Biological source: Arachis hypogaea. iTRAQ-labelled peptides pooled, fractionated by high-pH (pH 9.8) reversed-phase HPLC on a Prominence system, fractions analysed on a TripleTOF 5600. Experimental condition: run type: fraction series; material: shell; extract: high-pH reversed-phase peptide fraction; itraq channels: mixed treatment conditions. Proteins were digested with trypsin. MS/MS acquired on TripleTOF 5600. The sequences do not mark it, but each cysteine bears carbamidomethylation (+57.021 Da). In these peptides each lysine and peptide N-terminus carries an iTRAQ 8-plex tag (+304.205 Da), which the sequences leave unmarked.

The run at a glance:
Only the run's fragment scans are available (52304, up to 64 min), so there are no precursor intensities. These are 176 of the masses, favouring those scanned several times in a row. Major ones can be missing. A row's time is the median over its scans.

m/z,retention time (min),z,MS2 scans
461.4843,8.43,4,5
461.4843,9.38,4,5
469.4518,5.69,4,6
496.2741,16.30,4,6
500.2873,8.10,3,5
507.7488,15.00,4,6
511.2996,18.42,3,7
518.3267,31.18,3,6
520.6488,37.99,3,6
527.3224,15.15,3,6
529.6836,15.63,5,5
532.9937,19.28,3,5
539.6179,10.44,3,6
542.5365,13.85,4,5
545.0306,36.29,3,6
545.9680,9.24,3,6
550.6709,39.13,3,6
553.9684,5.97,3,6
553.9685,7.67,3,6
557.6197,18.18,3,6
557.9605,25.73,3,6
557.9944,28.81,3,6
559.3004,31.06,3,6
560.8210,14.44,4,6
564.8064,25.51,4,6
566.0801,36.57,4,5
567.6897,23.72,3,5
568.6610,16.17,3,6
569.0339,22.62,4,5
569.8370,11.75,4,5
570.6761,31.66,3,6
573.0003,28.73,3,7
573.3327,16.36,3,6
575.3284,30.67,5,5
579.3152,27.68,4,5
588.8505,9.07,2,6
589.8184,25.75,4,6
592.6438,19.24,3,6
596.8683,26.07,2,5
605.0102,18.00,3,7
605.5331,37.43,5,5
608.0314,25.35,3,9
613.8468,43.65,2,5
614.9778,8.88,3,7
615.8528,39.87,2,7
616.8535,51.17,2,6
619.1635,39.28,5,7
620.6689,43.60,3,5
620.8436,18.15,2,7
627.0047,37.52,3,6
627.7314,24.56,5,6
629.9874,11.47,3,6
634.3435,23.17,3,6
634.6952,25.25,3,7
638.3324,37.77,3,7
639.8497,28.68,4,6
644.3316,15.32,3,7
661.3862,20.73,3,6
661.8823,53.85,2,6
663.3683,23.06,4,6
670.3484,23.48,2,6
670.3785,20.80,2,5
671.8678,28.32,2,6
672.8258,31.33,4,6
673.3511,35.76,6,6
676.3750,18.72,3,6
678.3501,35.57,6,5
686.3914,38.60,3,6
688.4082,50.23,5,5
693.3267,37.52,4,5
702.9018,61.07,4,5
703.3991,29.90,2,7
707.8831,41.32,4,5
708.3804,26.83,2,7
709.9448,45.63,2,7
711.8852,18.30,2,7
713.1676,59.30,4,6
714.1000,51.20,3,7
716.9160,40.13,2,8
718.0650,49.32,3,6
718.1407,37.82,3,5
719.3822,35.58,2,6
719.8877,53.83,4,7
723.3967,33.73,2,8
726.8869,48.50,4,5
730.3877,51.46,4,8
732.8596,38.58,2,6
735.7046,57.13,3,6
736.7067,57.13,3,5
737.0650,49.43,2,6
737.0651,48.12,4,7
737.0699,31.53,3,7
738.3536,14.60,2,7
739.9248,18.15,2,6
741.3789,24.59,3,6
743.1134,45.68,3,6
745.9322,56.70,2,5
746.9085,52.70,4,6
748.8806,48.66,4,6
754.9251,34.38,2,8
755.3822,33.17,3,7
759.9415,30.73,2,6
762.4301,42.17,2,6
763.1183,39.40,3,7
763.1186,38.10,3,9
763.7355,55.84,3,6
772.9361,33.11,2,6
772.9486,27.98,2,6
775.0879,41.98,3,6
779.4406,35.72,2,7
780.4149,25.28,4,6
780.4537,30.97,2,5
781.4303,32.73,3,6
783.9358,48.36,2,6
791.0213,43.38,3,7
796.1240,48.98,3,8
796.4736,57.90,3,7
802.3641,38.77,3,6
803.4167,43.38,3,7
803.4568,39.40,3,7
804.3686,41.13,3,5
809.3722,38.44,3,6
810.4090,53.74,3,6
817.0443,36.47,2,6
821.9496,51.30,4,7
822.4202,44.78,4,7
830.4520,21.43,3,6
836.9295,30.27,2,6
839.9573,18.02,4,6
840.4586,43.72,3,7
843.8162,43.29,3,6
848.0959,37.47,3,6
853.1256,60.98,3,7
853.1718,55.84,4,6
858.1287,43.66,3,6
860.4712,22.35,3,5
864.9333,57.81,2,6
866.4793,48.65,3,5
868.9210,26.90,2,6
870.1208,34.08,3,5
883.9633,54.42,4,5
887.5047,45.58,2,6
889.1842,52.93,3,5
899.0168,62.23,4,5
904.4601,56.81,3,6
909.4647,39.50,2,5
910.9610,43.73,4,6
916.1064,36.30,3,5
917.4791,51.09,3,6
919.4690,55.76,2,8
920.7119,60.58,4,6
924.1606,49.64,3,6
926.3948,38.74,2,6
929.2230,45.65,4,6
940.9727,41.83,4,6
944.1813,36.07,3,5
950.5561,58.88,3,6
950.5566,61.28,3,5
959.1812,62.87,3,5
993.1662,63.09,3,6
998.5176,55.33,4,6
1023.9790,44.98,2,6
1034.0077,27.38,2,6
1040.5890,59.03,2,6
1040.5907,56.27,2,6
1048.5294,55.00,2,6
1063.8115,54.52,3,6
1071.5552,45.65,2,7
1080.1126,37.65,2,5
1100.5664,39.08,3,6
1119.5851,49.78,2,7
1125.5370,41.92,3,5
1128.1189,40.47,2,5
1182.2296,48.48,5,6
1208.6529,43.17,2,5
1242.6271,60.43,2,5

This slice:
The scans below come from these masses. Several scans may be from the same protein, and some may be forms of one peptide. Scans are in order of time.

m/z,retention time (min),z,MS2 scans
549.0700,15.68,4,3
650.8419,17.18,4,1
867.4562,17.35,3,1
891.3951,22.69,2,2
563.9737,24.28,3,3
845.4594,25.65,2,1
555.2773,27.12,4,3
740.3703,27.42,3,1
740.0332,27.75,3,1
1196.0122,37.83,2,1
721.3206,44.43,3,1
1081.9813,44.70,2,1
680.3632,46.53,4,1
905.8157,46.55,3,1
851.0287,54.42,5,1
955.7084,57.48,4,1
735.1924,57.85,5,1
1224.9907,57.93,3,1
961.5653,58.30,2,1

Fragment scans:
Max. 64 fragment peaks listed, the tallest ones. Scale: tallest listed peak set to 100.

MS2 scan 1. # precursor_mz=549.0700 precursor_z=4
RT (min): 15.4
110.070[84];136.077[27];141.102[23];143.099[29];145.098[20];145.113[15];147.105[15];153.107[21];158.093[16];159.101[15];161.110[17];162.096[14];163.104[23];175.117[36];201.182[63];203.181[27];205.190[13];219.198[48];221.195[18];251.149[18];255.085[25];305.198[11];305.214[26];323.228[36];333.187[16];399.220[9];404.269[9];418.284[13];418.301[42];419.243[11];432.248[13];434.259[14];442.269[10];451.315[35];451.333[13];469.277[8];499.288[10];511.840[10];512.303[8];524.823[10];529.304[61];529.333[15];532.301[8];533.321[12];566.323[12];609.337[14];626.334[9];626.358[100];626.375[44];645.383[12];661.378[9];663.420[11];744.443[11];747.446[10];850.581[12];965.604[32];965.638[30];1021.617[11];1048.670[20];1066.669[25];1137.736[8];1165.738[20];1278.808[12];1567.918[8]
Annotated peaks:
y1+ +R 175.117
y3+ +SA 333.187
y4+ +V 432.248
y5+ +P 529.304
y6+ +P 626.358
b1+ +I 418.301
b2+ +K 850.581
b3+ +D 965.638
b4+ +T 1066.669
b5+ +V 1165.738
b6+ +I 1278.808
b9+ +SSD 1567.918
y1-NH3+ 158.093
y6-NH3+ 609.337
b4-H2O+ 1048.670
b4-H2O++ 524.823
a5+ 1137.736
tag ion 305.214
Proposed peptide: IKDTVISSDPPVSAR (99%)
Source protein: Alpha/beta hydrolase fold-3 domain-containing protein (Ahy_B10g103163, A0A444X3C5)

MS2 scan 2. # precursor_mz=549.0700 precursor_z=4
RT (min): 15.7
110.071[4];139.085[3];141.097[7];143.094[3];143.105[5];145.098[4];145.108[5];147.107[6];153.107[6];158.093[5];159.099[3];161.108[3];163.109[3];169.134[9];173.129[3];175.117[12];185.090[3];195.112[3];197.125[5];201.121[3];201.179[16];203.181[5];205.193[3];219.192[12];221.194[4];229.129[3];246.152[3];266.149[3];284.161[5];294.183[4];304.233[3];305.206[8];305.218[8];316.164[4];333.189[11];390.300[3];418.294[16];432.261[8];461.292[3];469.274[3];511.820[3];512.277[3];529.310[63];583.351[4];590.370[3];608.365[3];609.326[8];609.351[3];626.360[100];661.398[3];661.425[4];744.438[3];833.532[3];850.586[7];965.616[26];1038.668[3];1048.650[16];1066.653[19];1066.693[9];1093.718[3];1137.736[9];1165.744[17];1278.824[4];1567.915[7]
The same precursor as scan 1 and at about the same time. The peaks in common include that scan's b4+, b5+, b6+, b9+, y1+, y3+, y5+ and y6+.
Annotated peaks:
y1+ +R 175.117
y2+ +A 246.152
y3+ +S 333.189
y4+ +V 432.261
y5+ +P 529.310
y6+ +P 626.360
b1+ +I 418.294
b2+ +K 850.586
b3+ +D 965.616
b4+ +T 1066.653
b5+ +V 1165.744
b6+ +I 1278.824
b9+ +SSD 1567.915
y1-NH3+ 158.093
y2-NH3+ 229.129
y3-NH3+ 316.164
y5-NH3+ 512.277
y6-NH3+ 609.326
b4-H2O+ 1048.650
a1+ 390.300
a4+ 1038.668
a5+ 1137.736
internal-TV-CO 173.129
internal-PP 195.112
internal-TV 201.121
internal-PVS-H2O 266.149
internal-PVS 284.161
internal-PPV 294.183
Proposed peptide: IKDTVISSDPPVSAR (99%)
Source protein: Alpha/beta hydrolase fold-3 domain-containing protein (Ahy_B10g103163, A0A444X3C5)

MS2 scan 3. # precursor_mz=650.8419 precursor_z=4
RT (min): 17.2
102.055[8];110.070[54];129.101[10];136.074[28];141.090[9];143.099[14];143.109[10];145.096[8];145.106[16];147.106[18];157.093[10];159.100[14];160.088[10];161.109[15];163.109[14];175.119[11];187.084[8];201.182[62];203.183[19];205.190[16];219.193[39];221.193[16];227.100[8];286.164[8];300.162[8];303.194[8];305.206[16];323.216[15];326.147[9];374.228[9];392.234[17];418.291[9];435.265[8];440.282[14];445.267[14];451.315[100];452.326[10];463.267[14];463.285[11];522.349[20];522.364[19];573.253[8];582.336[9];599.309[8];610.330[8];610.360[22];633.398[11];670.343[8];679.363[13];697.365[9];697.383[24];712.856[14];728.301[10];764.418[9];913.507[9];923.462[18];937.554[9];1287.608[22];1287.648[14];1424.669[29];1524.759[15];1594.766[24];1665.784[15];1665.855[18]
Annotated peaks:
y1+ +K 451.315
y2+ +A 522.349
b2+ +SA 463.285
b3+ +F 610.360
b4+ +S 697.383
b6+ +PE 923.462
b9+ +YSN 1287.608
b10+ +H 1424.669
b12+ +VA 1594.766
b13+ +A 1665.784
y3-H2O+ 633.398
b2-H2O+ 445.267
b4-H2O+ 679.363
Imm-E 102.055
Imm-H 110.070
Imm-Y 136.074
Proposed peptide: SAFSPEYSNHVAAVANEAK (99%)
Source protein: Alpha/beta hydrolase fold-3 domain-containing protein (Ahy_B10g103163, A0A444X3C5)

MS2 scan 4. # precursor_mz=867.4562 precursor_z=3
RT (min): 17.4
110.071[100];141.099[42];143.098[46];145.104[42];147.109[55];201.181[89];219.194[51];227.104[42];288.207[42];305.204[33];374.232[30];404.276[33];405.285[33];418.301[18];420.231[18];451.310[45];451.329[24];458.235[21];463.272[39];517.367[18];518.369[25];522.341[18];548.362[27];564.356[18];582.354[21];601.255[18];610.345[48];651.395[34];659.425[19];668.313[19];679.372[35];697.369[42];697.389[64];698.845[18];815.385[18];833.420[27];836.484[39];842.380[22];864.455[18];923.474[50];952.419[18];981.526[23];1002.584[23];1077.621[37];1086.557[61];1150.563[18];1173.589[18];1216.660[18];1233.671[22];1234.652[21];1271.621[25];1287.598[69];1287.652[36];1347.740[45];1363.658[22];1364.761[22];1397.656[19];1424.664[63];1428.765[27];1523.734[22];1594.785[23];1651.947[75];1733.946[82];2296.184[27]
Same neutral mass as scan 3, at another charge and at about the same time. The peaks in common include that scan's b3+, b4+, b6+, b9+, b10+, b12+ and y1+.
Annotated peaks:
y1+ +K 451.310
y3+ +EA 651.395
y5+ +AN 836.484
y8+ +AAV 1077.621
b3+ +SAF 610.345
b4+ +S 697.389
b6+ +PE 923.474
b7+ +Y 1086.557
b8+ +S 1173.589
b9+ +N 1287.598
b10+ +H 1424.664
b11+ +V 1523.734
b12+ +A 1594.785
b13++ +A 833.420
b4-H2O+ 679.372
a3+ 582.354
Imm-H 110.071
Proposed peptide: SAFSPEYSNHVAAVANEAK (99%)
Source protein: Alpha/beta hydrolase fold-3 domain-containing protein (Ahy_B10g103163, A0A444X3C5)

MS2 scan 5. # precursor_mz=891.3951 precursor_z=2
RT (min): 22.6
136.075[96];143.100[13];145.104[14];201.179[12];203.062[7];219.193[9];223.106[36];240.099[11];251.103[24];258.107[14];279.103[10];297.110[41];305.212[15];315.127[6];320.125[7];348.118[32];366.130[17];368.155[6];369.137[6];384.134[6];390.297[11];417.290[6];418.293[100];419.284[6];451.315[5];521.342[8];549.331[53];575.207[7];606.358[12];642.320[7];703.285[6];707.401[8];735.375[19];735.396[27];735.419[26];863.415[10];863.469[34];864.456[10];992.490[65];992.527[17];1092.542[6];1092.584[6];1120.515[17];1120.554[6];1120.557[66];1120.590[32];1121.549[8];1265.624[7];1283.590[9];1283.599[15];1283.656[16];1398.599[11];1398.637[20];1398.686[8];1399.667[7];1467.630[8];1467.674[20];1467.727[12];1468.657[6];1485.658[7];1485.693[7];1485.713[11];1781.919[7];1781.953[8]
Annotated peaks:
y2+ +YD 297.110
y3+ +S 384.134
b1+ +I 418.293
b2+ +M 549.331
b3+ +G 606.358
b4+ +E 735.396
b5+ +Q 863.469
b6+ +E 992.490
b7+ +Q 1120.557
b8+ +Y 1283.599
b9+ +D 1398.637
b10+ +S 1485.693
y2-H2O+ 279.103
y3-H2O+ 366.130
b8-H2O+ 1265.624
b10-H2O+ 1467.674
b10-NH3+ 1468.657
a1+ 390.297
a2+ 521.342
a4+ 707.401
internal-SY-CO 223.106
internal-SY 251.103
internal-EQ 258.107
internal-GEQ 315.127
Imm-Y 136.075
tag ion 305.212
Proposed peptide: IMGEQEQYDSYD (99%)
Source protein: Conglutin (Q647G9)

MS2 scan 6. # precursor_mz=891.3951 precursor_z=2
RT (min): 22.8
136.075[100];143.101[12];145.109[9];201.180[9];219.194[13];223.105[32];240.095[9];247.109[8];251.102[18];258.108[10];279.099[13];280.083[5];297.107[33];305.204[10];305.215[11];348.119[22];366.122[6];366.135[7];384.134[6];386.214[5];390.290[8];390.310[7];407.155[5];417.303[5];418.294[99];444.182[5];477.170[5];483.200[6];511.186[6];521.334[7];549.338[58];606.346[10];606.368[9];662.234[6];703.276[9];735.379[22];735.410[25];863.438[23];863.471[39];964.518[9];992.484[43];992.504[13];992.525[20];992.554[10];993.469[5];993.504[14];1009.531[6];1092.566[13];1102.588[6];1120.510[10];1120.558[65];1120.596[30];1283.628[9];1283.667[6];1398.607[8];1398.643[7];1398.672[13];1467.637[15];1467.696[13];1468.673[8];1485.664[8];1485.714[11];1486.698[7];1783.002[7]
Same precursor as scan 5 and at about the same time. The peaks in common include that scan's b4+, b5+, b6+, b7+, b9+, b10+, y2+ and y3+.
Annotated peaks:
y2+ +YD 297.107
y3+ +S 384.134
y5+ +YD 662.234
b1+ +I 418.294
b2+ +M 549.338
b3+ +G 606.368
b4+ +E 735.410
b5+ +Q 863.471
b6+ +E 992.504
b7+ +Q 1120.558
b8+ +Y 1283.628
b9+ +D 1398.643
b10+ +S 1485.664
y2-H2O+ 279.099
y3-H2O+ 366.135
b10-H2O+ 1467.696
b10-NH3+ 1468.673
a1+ 390.310
a2+ 521.334
a7+ 1092.566
internal-SY 251.102
internal-EQ 258.108
internal-QYD 407.155
Imm-Y 136.075
tag ion 305.215
Proposed peptide: IMGEQEQYDSYD (99%)
Source protein: Conglutin (Q647G9)

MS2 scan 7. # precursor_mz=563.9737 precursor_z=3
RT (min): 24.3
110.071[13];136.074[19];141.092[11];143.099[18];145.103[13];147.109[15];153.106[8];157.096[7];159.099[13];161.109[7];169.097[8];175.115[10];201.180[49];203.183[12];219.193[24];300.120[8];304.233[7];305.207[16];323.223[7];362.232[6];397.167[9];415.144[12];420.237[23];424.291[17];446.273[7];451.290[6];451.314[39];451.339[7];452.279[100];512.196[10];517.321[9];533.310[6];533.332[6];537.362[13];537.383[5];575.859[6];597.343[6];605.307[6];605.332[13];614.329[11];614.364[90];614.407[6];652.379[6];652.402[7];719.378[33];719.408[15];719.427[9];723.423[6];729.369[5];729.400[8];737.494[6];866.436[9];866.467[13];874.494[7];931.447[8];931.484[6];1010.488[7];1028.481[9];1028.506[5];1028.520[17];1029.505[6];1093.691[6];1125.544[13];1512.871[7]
Annotated peaks:
y4+ 446.273
y6+ +PA 614.364
y7+ +D 729.400
y9+ +SD 931.447
y10+ +P 1028.506
y11+ +P 1125.544
b1+ +F 452.279
y6-NH3+ 597.343
y10-H2O+ 1010.488
a1+ 424.291
a2+ 537.362
internal-PSD 300.120
internal-PSDD 415.144
internal-PPSDD 512.196
y10+ isotope 1029.505
Proposed peptide: FLPPSDDPATGLR (99%)
Source protein: Alpha/beta hydrolase fold-3 domain-containing protein (Ahy_B10g103163, A0A444X3C5)

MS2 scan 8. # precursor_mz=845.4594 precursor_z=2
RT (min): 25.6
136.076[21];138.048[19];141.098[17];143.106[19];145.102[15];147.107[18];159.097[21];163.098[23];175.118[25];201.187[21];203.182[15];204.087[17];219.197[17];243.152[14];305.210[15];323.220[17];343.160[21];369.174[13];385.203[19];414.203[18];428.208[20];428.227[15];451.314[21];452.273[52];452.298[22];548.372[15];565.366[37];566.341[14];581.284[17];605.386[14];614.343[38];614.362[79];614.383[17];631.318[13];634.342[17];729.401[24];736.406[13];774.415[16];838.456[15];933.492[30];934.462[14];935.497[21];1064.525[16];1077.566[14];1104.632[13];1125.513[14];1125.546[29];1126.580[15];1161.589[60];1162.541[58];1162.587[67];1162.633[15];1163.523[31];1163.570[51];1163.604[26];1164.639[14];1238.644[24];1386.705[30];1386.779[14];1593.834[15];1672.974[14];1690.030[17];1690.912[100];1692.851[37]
Same neutral mass as scan 7, at another charge. Recurring here: that scan's b1+, y6+, y7+ and y11+.
Annotated peaks:
y1+ +R 175.118
y6+ 614.362
y7+ +D 729.401
y11+ 1125.546
y12+ +L 1238.644
b1+ +F 452.273
b2+ +L 565.366
y8-NH3++ 414.203
tag ion 305.210
Proposed peptide: FLPPSDDPATGLR (90%)
Source protein: Alpha/beta hydrolase fold-3 domain-containing protein (Ahy_B10g103163, A0A444X3C5)

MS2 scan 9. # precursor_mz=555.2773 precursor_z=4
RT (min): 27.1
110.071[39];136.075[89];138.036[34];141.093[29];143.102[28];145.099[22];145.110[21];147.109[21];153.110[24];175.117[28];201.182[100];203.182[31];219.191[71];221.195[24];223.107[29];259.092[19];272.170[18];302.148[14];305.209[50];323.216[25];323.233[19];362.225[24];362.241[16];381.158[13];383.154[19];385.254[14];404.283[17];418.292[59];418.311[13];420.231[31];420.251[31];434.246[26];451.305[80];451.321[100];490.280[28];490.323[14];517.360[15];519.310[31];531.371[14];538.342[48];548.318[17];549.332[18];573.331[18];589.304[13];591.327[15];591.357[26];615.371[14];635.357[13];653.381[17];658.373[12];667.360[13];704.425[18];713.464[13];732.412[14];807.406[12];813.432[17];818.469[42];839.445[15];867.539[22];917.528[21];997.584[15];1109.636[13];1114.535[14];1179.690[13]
Annotated peaks:
y1+ +R 175.117
y2+ +P 272.170
y3+ +I 385.254
y4+ +Y 548.318
y9+ 1114.535
b2+ +DV 519.310
b4+ +FF 813.432
Imm-H 110.071
Imm-Y 136.075
tag ion 305.209
Proposed peptide: DVFFYQADDQHYIPR (99%)
Source protein: Tubulin gamma chain (Ahy_A03g014776, A0A445A3R0)

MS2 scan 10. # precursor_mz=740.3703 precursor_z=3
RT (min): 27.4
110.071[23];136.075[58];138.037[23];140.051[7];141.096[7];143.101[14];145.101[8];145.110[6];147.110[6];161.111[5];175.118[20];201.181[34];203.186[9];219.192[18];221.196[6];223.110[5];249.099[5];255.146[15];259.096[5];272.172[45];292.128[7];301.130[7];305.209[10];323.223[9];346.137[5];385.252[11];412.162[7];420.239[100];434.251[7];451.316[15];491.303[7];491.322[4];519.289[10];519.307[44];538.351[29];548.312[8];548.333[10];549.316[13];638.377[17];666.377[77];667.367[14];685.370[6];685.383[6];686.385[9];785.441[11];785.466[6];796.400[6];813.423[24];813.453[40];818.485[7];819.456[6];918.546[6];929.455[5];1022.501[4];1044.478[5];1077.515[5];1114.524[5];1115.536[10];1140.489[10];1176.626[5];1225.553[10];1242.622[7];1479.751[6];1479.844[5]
Annotated peaks:
y1+ +R 175.118
y2+ +P 272.172
y3+ +I 385.252
y4+ +Y 548.312
y5+ +H 685.383
y6+ +Q 813.423
y9+ +ADD 1114.524
b1+ +D 420.239
b2+ +V 519.307
b3+ +F 666.377
b4+ +F 813.453
b14++ 1022.501
y2-NH3+ 255.146
y6-NH3+ 796.400
y10-NH3+ 1225.553
a2+ 491.322
a3+ 638.377
internal-YQ 292.128
internal-HY 301.130
Imm-H 110.071
Imm-Y 136.075
y4+ isotope 549.316
y5+ isotope 686.385
y9+ isotope 1115.536
Proposed peptide: DVFFYQADDQHYIPR selected as M+1 (99%)
Source protein: Tubulin gamma chain (Ahy_A03g014776, A0A445A3R0)

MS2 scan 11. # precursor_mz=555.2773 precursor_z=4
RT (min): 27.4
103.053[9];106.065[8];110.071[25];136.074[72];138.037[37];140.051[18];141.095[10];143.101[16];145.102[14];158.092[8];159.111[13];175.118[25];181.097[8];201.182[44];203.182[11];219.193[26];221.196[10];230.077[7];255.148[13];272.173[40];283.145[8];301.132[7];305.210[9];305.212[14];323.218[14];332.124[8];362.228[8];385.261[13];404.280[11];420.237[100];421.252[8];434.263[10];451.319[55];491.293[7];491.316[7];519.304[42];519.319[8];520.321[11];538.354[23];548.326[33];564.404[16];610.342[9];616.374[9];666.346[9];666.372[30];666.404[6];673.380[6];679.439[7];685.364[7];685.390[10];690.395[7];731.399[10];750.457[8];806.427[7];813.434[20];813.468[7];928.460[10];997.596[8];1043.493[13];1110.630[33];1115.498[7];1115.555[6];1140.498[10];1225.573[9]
The same precursor as scan 9 and at about the same time. The peaks in common include scan 9's b2+, b4+, y1+, y2+, y3+ and y4+.
Annotated peaks:
y1+ +R 175.118
y2+ +P 272.173
y3+ +I 385.261
y4+ +Y 548.326
y5+ +H 685.390
y7+ +DQ 928.460
y8+ +D 1043.493
b1+ +D 420.237
b2+ +V 519.304
b3+ +F 666.372
b4+ +F 813.434
y1-NH3+ 158.092
y2-NH3+ 255.148
y10-NH3+ 1225.573
a2+ 491.316
Imm-H 110.071
Imm-Y 136.074
tag ion 305.212
Proposed peptide: DVFFYQADDQHYIPR (99%)
Source protein: Tubulin gamma chain (Ahy_A03g014776, A0A445A3R0)

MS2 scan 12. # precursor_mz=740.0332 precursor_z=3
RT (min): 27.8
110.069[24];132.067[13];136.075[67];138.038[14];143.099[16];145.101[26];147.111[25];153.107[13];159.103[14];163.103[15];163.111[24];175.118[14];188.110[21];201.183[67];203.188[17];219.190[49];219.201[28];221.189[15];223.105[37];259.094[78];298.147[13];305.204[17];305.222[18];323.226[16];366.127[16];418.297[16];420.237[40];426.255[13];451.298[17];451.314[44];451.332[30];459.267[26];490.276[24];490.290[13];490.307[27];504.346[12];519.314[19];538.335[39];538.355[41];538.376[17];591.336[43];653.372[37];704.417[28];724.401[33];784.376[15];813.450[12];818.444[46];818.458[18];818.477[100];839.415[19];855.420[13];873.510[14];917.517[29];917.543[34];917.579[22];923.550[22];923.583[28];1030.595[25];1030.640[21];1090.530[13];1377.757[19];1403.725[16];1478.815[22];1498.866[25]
The same neutral mass as scan 9, in a different charge state. The peaks in common include that scan's b2+, b4+ and y1+.
Annotated peaks:
y1+ +R 175.118
b1+ +D 420.237
b2+ +V 519.314
b4+ +FF 813.450
Imm-H 110.069
Imm-Y 136.075
Proposed peptide: DVFFYQADDQHYIPR (50%); alternatively VSRRAGTSSNGSSCSASSR (5%)
Different peptides fit this precursor.
Source protein: Tubulin gamma chain (Ahy_A03g014776, A0A445A3R0), if the peptide is right

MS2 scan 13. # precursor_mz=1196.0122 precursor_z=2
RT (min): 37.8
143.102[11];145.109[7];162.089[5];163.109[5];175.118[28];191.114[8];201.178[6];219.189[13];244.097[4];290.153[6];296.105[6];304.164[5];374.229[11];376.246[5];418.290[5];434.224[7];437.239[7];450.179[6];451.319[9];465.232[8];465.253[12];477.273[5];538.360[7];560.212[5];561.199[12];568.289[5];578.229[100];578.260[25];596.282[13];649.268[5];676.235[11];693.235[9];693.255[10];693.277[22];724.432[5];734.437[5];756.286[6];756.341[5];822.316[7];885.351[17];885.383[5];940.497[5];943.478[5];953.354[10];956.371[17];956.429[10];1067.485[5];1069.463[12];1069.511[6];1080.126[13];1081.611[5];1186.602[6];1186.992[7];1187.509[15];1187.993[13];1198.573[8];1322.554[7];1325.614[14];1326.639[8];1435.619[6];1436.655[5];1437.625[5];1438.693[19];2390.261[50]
Annotated peaks:
y1+ +R 175.118
y3+ +CD 450.179
y4+ +Q 578.229
y5+ +N[Deamidated] 693.255
y6+ +E 822.316
y7+ +M 953.354
y10+ +QQI 1322.554
y11+ +L 1435.619
b2+ +CM 596.282
b4+ +CE 885.351
b6+ +AL 1069.463
b8+ +QQ 1325.614
b9+ +I 1438.693
y4-NH3+ 561.199
y5-NH3+ 676.235
a2+ 568.289
parent-H2O++ 1186.992
parent-NH3++ 1187.509
Proposed peptide: CMCEALQQIMEN[Deamidated]QCDR (98%)
Source protein: Conglutin (Q647G9)

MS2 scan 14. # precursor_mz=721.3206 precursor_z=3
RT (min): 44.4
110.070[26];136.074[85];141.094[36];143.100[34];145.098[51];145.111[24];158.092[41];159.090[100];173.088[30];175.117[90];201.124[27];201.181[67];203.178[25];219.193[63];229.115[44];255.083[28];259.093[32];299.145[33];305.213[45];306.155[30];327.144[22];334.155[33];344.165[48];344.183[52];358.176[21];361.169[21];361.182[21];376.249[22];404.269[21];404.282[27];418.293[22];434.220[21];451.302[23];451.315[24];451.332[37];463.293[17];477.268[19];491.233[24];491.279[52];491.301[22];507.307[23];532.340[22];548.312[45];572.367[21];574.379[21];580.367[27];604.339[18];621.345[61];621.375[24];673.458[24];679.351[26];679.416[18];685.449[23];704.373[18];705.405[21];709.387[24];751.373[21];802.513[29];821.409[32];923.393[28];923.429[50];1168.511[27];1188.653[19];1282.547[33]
Annotated peaks:
b1+ +W 491.301
b2+ +G 548.312
b3+ +M 679.351
b5+ +ED 923.429
b7+ +MN 1168.511
b8+ +N 1282.547
a1+ 463.293
Imm-W 159.090
tag ion 305.213
Proposed peptide: WGMEDMNNMLTAEGSAT (90%)
Source protein: Tubulin gamma chain (Ahy_A03g014776, A0A445A3R0)

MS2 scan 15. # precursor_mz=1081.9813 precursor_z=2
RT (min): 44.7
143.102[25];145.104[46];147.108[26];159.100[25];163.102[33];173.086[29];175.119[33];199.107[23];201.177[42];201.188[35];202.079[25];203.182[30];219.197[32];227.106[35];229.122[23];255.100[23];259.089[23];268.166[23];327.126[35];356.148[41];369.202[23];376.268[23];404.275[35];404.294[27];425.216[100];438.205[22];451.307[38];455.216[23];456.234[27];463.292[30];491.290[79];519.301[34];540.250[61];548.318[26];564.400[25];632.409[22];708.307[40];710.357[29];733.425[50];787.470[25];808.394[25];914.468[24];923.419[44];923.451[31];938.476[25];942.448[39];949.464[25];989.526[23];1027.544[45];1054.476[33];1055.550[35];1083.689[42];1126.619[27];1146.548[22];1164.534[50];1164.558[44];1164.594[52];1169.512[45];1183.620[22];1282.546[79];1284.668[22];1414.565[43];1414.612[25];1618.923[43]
Annotated peaks:
b1+ +W 491.290
b2+ +G 548.318
b4+ +ME 808.394
b5+ +D 923.419
b8+ +MNN 1282.546
a1+ 463.292
Proposed peptide: WGMEDMNNMLTAEGSAT selected as M+1 (70%)
Source protein: Tubulin gamma chain (Ahy_A03g014776, A0A445A3R0), if the peptide is right

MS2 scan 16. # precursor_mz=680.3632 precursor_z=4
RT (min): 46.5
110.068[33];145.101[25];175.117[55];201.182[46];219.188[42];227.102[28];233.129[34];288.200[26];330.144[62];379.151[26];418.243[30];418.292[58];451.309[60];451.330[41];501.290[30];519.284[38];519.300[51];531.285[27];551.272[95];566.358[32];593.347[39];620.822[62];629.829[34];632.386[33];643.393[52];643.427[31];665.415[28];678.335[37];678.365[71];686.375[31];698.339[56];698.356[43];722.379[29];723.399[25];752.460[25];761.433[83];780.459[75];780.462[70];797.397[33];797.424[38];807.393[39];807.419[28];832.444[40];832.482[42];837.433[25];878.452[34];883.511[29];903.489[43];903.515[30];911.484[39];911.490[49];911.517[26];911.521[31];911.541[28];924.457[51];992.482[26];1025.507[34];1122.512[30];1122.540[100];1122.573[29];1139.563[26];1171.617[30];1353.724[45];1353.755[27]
Annotated peaks:
y1+ +K 451.309
y3+ +VD 665.415
y14++ 911.490
b2+ +MD 551.272
b3+ +F 698.356
b4+ +V 797.424
b7+ +PEV 1122.573
Proposed peptide: MDFVPEVSAINVDSIEVDK selected as M+3 (50%); alternatively MDFVPEVSAIN[Deamidated]VDSIEVDK selected as M+2 (20%)
The extra dalton could be deamidation or an isotope peak.
Source protein: 40S ribosomal protein (Ahy_A02g005651, A0A445E7X0), if the peptide is right

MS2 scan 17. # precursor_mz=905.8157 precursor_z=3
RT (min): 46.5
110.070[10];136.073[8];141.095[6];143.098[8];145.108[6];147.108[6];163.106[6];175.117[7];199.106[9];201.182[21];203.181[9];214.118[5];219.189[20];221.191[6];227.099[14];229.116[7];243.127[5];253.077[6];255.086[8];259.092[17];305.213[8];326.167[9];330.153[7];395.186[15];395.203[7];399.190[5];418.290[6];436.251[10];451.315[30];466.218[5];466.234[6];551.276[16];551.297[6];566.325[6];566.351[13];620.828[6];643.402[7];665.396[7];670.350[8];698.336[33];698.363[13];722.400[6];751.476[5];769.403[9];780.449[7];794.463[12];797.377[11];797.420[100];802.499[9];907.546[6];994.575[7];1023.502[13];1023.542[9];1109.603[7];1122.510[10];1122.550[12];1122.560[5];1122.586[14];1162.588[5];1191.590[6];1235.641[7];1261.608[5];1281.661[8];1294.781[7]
Annotated peaks:
y1+ +K 451.315
y2+ +D 566.351
y4+ +EV 794.463
y5+ +I 907.546
y6+ +S 994.575
y7+ +D 1109.603
y17+++ 722.400
b1+ +M 436.251
b2+ +D 551.276
b3+ +F 698.336
b4+ +V 797.420
b6+ +PE 1023.502
b7+ +V 1122.586
b8-H2O+ 1191.590
a3+ 670.350
tag ion 305.213
Proposed peptide: MDFVPEVSAINVDSIEVDK (99%)
Source protein: 40S ribosomal protein (Ahy_A02g005651, A0A445E7X0)

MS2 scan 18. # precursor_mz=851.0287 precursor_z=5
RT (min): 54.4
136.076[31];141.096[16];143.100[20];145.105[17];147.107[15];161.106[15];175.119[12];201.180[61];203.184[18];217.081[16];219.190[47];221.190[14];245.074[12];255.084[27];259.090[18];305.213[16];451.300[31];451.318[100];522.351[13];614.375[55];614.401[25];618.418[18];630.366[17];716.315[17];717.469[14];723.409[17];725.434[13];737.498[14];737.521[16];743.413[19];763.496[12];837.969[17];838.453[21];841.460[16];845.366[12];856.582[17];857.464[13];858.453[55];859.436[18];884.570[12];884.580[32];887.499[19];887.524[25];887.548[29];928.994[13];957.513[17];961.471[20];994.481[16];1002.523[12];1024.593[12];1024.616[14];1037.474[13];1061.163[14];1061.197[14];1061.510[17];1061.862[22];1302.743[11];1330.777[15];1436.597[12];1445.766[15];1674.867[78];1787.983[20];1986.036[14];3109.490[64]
Annotated peaks:
y1+ +K 451.318
y2+ +Y 614.375
y3+ +E 743.413
y4+ +D 858.453
y5+ +V 957.513
y13++ 928.994
y14+ +E 1986.036
b1+ +K 737.521
b2+ +F 884.580
b5++ +PMF 630.366
b6+ +A 1330.777
b7++ +D 723.409
b9+ +ND 1674.867
b10+ +L 1787.983
b12++ +SE 1002.523
b19+++ 961.471
b20+++ +V 994.481
b22+++ +EA 1061.163
a2+ 856.582
internal-SE 217.081
Imm-Y 136.076
tag ion 305.213
Proposed peptide: KFPMFADNDLSEFDESRDEVEALVDEYK (99%)
Source protein: Tubulin gamma chain (Ahy_A03g014776, A0A445A3R0)

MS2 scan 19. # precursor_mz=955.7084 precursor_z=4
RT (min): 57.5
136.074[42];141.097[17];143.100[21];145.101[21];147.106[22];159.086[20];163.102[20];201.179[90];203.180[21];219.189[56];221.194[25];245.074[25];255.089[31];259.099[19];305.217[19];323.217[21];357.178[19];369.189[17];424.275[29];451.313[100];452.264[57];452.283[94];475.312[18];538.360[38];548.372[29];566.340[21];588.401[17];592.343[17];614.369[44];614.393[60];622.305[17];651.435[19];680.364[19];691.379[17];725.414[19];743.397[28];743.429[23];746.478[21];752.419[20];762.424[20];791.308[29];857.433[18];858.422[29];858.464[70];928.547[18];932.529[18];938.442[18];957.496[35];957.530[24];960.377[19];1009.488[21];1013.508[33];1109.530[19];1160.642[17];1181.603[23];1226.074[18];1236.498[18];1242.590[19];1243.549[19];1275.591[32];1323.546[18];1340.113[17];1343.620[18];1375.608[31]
Annotated peaks:
y1+ +K 451.313
y2+ +Y 614.393
y3+ +E 743.429
y4+ +D 858.464
y5+ +V 957.530
b1+ +F 452.283
b3+ +PM 680.364
b6+ +FAD 1013.508
b8+ +N[Deamidated]D 1243.549
b19++ 1275.591
b20++ +E 1340.113
b21++ +A 1375.608
y3-H2O+ 725.414
Imm-Y 136.074
tag ion 305.217
Proposed peptide: FPMFADN[Deamidated]DLSEFDESRDEVEALVDEYK (40%); alternatively FPMFADNDLSEFDESRDEVEALVDEYK selected as M+1 (25%)
The extra dalton could be deamidation or an isotope peak.
Source protein: Tubulin gamma chain (Ahy_A03g014776, A0A445A3R0), if the peptide is right

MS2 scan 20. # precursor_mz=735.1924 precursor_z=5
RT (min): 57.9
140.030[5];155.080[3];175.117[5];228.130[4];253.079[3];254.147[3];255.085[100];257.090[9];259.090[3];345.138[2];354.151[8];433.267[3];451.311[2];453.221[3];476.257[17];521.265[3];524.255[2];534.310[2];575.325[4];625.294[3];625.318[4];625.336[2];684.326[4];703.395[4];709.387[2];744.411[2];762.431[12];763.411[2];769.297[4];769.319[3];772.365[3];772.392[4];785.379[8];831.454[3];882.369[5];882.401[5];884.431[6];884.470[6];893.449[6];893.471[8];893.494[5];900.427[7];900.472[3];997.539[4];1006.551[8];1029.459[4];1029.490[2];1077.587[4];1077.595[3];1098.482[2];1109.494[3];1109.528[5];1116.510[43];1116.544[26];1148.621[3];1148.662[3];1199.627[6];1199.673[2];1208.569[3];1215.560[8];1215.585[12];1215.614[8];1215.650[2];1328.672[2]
Annotated peaks:
y1+ +R 175.117
y4+ +PFG 476.257
y5+ +V 575.325
y6+ +Q 703.395
y7+ +Q 831.454
y11+ 1199.673
y12+ +E 1328.672
b1+ +Q 433.267
b2+ +T 534.310
b4+ +ID 762.431
b5+ +M 893.471
b6+ +L 1006.551
b7+ +A 1077.595
b8+ +A 1148.621
b4-H2O+ 744.411
Proposed peptide: QTIDMLAALGMSDIPGVVQVEPTAVQQVPFGR (90%)
Source protein: 40S ribosomal protein (Ahy_A02g005651, A0A445E7X0)

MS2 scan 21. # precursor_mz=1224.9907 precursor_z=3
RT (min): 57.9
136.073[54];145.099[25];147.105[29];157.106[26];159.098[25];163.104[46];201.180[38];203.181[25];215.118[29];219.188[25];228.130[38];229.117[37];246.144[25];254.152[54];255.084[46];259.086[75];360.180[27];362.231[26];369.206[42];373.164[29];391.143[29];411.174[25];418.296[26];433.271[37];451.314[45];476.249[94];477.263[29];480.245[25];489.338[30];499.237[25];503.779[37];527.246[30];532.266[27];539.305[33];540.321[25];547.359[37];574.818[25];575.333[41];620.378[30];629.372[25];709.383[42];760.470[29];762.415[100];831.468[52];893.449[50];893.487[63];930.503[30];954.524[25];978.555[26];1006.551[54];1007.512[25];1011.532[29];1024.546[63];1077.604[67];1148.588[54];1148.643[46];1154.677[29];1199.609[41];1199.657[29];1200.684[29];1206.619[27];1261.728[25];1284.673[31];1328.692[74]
Annotated peaks:
y5+ 575.333
y8+ +VQQ 930.503
y11+ +PTA 1199.657
y12+ +E 1328.692
y18++ 954.524
b1+ +Q 433.271
b5+ 893.487
b6+ +L 1006.551
b7+ +A 1077.604
b8+ +A 1148.643
b9+ +L 1261.728
internal-PGV 254.152
Proposed peptide: QTIDMLAALGMSDIPGVVQVEPTAVQQVPFGR selected as M+1 (90%)
Source protein: 40S ribosomal protein (Ahy_A02g005651, A0A445E7X0)

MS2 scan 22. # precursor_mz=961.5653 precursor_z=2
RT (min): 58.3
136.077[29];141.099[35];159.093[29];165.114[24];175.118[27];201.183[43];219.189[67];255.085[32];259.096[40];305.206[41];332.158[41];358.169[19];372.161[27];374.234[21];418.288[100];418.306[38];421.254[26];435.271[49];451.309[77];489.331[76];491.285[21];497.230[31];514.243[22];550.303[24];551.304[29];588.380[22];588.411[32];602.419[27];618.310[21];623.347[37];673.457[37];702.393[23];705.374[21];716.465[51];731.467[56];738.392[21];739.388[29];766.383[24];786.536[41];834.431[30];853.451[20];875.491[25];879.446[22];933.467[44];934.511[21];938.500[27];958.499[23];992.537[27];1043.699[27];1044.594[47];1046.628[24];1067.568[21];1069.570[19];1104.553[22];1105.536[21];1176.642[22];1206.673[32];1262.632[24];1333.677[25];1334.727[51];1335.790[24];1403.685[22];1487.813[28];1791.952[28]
Annotated peaks:
y1+ +R 175.118
y3+ +LF 435.271
y4+ +D 550.303
y6+ +TD 766.383
y7+ +I 879.446
y8+ +L 992.537
y10+ +TL 1206.673
y11+ +Q 1334.727
b2+ +LA 489.331
b3+ +V 588.411
b4+ +Q 716.465
y13-NH3+ 1487.813
Proposed peptide: LAVQTLLITDDLFR (99%)
Source protein: Protein pelota homolog (DS421_19g656430, A0A6B9VAX2)

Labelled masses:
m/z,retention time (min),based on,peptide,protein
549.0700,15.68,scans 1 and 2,IKDTVISSDPPVSAR,Alpha/beta hydrolase fold-3 domain-containing protein (A0A444X3C5)
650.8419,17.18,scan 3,SAFSPEYSNHVAAVANEAK,Alpha/beta hydrolase fold-3 domain-containing protein (A0A444X3C5)
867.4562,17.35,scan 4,SAFSPEYSNHVAAVANEAK,Alpha/beta hydrolase fold-3 domain-containing protein (A0A444X3C5)
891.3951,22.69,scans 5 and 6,IMGEQEQYDSYD,Conglutin (Q647G9)
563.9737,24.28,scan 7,FLPPSDDPATGLR,Alpha/beta hydrolase fold-3 domain-containing protein (A0A444X3C5)
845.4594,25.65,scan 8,FLPPSDDPATGLR,Alpha/beta hydrolase fold-3 domain-containing protein (A0A444X3C5)
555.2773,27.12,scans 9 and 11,DVFFYQADDQHYIPR,Tubulin gamma chain (A0A445A3R0)
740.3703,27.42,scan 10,DVFFYQADDQHYIPR selected as M+1,Tubulin gamma chain (A0A445A3R0)
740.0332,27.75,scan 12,DVFFYQADDQHYIPR (uncertain),"Tubulin gamma chain (A0A445A3R0), if the peptide is right"
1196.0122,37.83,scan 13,CMCEALQQIMEN[Deamidated]QCDR,Conglutin (Q647G9)
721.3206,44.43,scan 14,WGMEDMNNMLTAEGSAT,Tubulin gamma chain (A0A445A3R0)
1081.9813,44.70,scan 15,WGMEDMNNMLTAEGSAT selected as M+1 (uncertain),"Tubulin gamma chain (A0A445A3R0), if the peptide is right"
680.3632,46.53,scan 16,MDFVPEVSAINVDSIEVDK selected as M+3 (uncertain),"40S ribosomal protein (A0A445E7X0), if the peptide is right"
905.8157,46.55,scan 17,MDFVPEVSAINVDSIEVDK,40S ribosomal protein (A0A445E7X0)
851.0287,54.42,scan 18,KFPMFADNDLSEFDESRDEVEALVDEYK,Tubulin gamma chain (A0A445A3R0)
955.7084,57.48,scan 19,FPMFADN[Deamidated]DLSEFDESRDEVEALVDEYK (only a guess),"Tubulin gamma chain (A0A445A3R0), if the peptide is right"
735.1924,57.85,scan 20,QTIDMLAALGMSDIPGVVQVEPTAVQQVPFGR,40S ribosomal protein (A0A445E7X0)
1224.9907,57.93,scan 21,QTIDMLAALGMSDIPGVVQVEPTAVQQVPFGR selected as M+1,40S ribosomal protein (A0A445E7X0)
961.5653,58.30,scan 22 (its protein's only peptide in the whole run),LAVQTLLITDDLFR,Protein pelota homolog (A0A6B9VAX2) (rests on one peptide)

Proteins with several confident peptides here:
- Scans 1, 2, 3, 4, 7 and 8: 3 peptides of Alpha/beta hydrolase fold-3 domain-containing protein (Ahy_B10g103163, A0A444X3C5). These scans cover residues 35-62 and 89-107 of its 305 residues.
- Scans 5, 6 and 13: 2 peptides of Conglutin (Q647G9). These scans cover residues 55-66 and 92-107 of its 145 residues.
- Scans 9, 10, 11, 14 and 18: 3 peptides of Tubulin gamma chain (Ahy_A03g014776, A0A445A3R0). These scans cover residues 49-63, 412-439 and 449-465 of its 465 residues. Scans 12, 15 and 19 may belong here too.
- Scans 17, 20 and 21: 2 peptides of 40S ribosomal protein (Ahy_A02g005651, A0A445E7X0). These scans cover residues 82-132 of its 143 residues. Scan 16 may belong here too.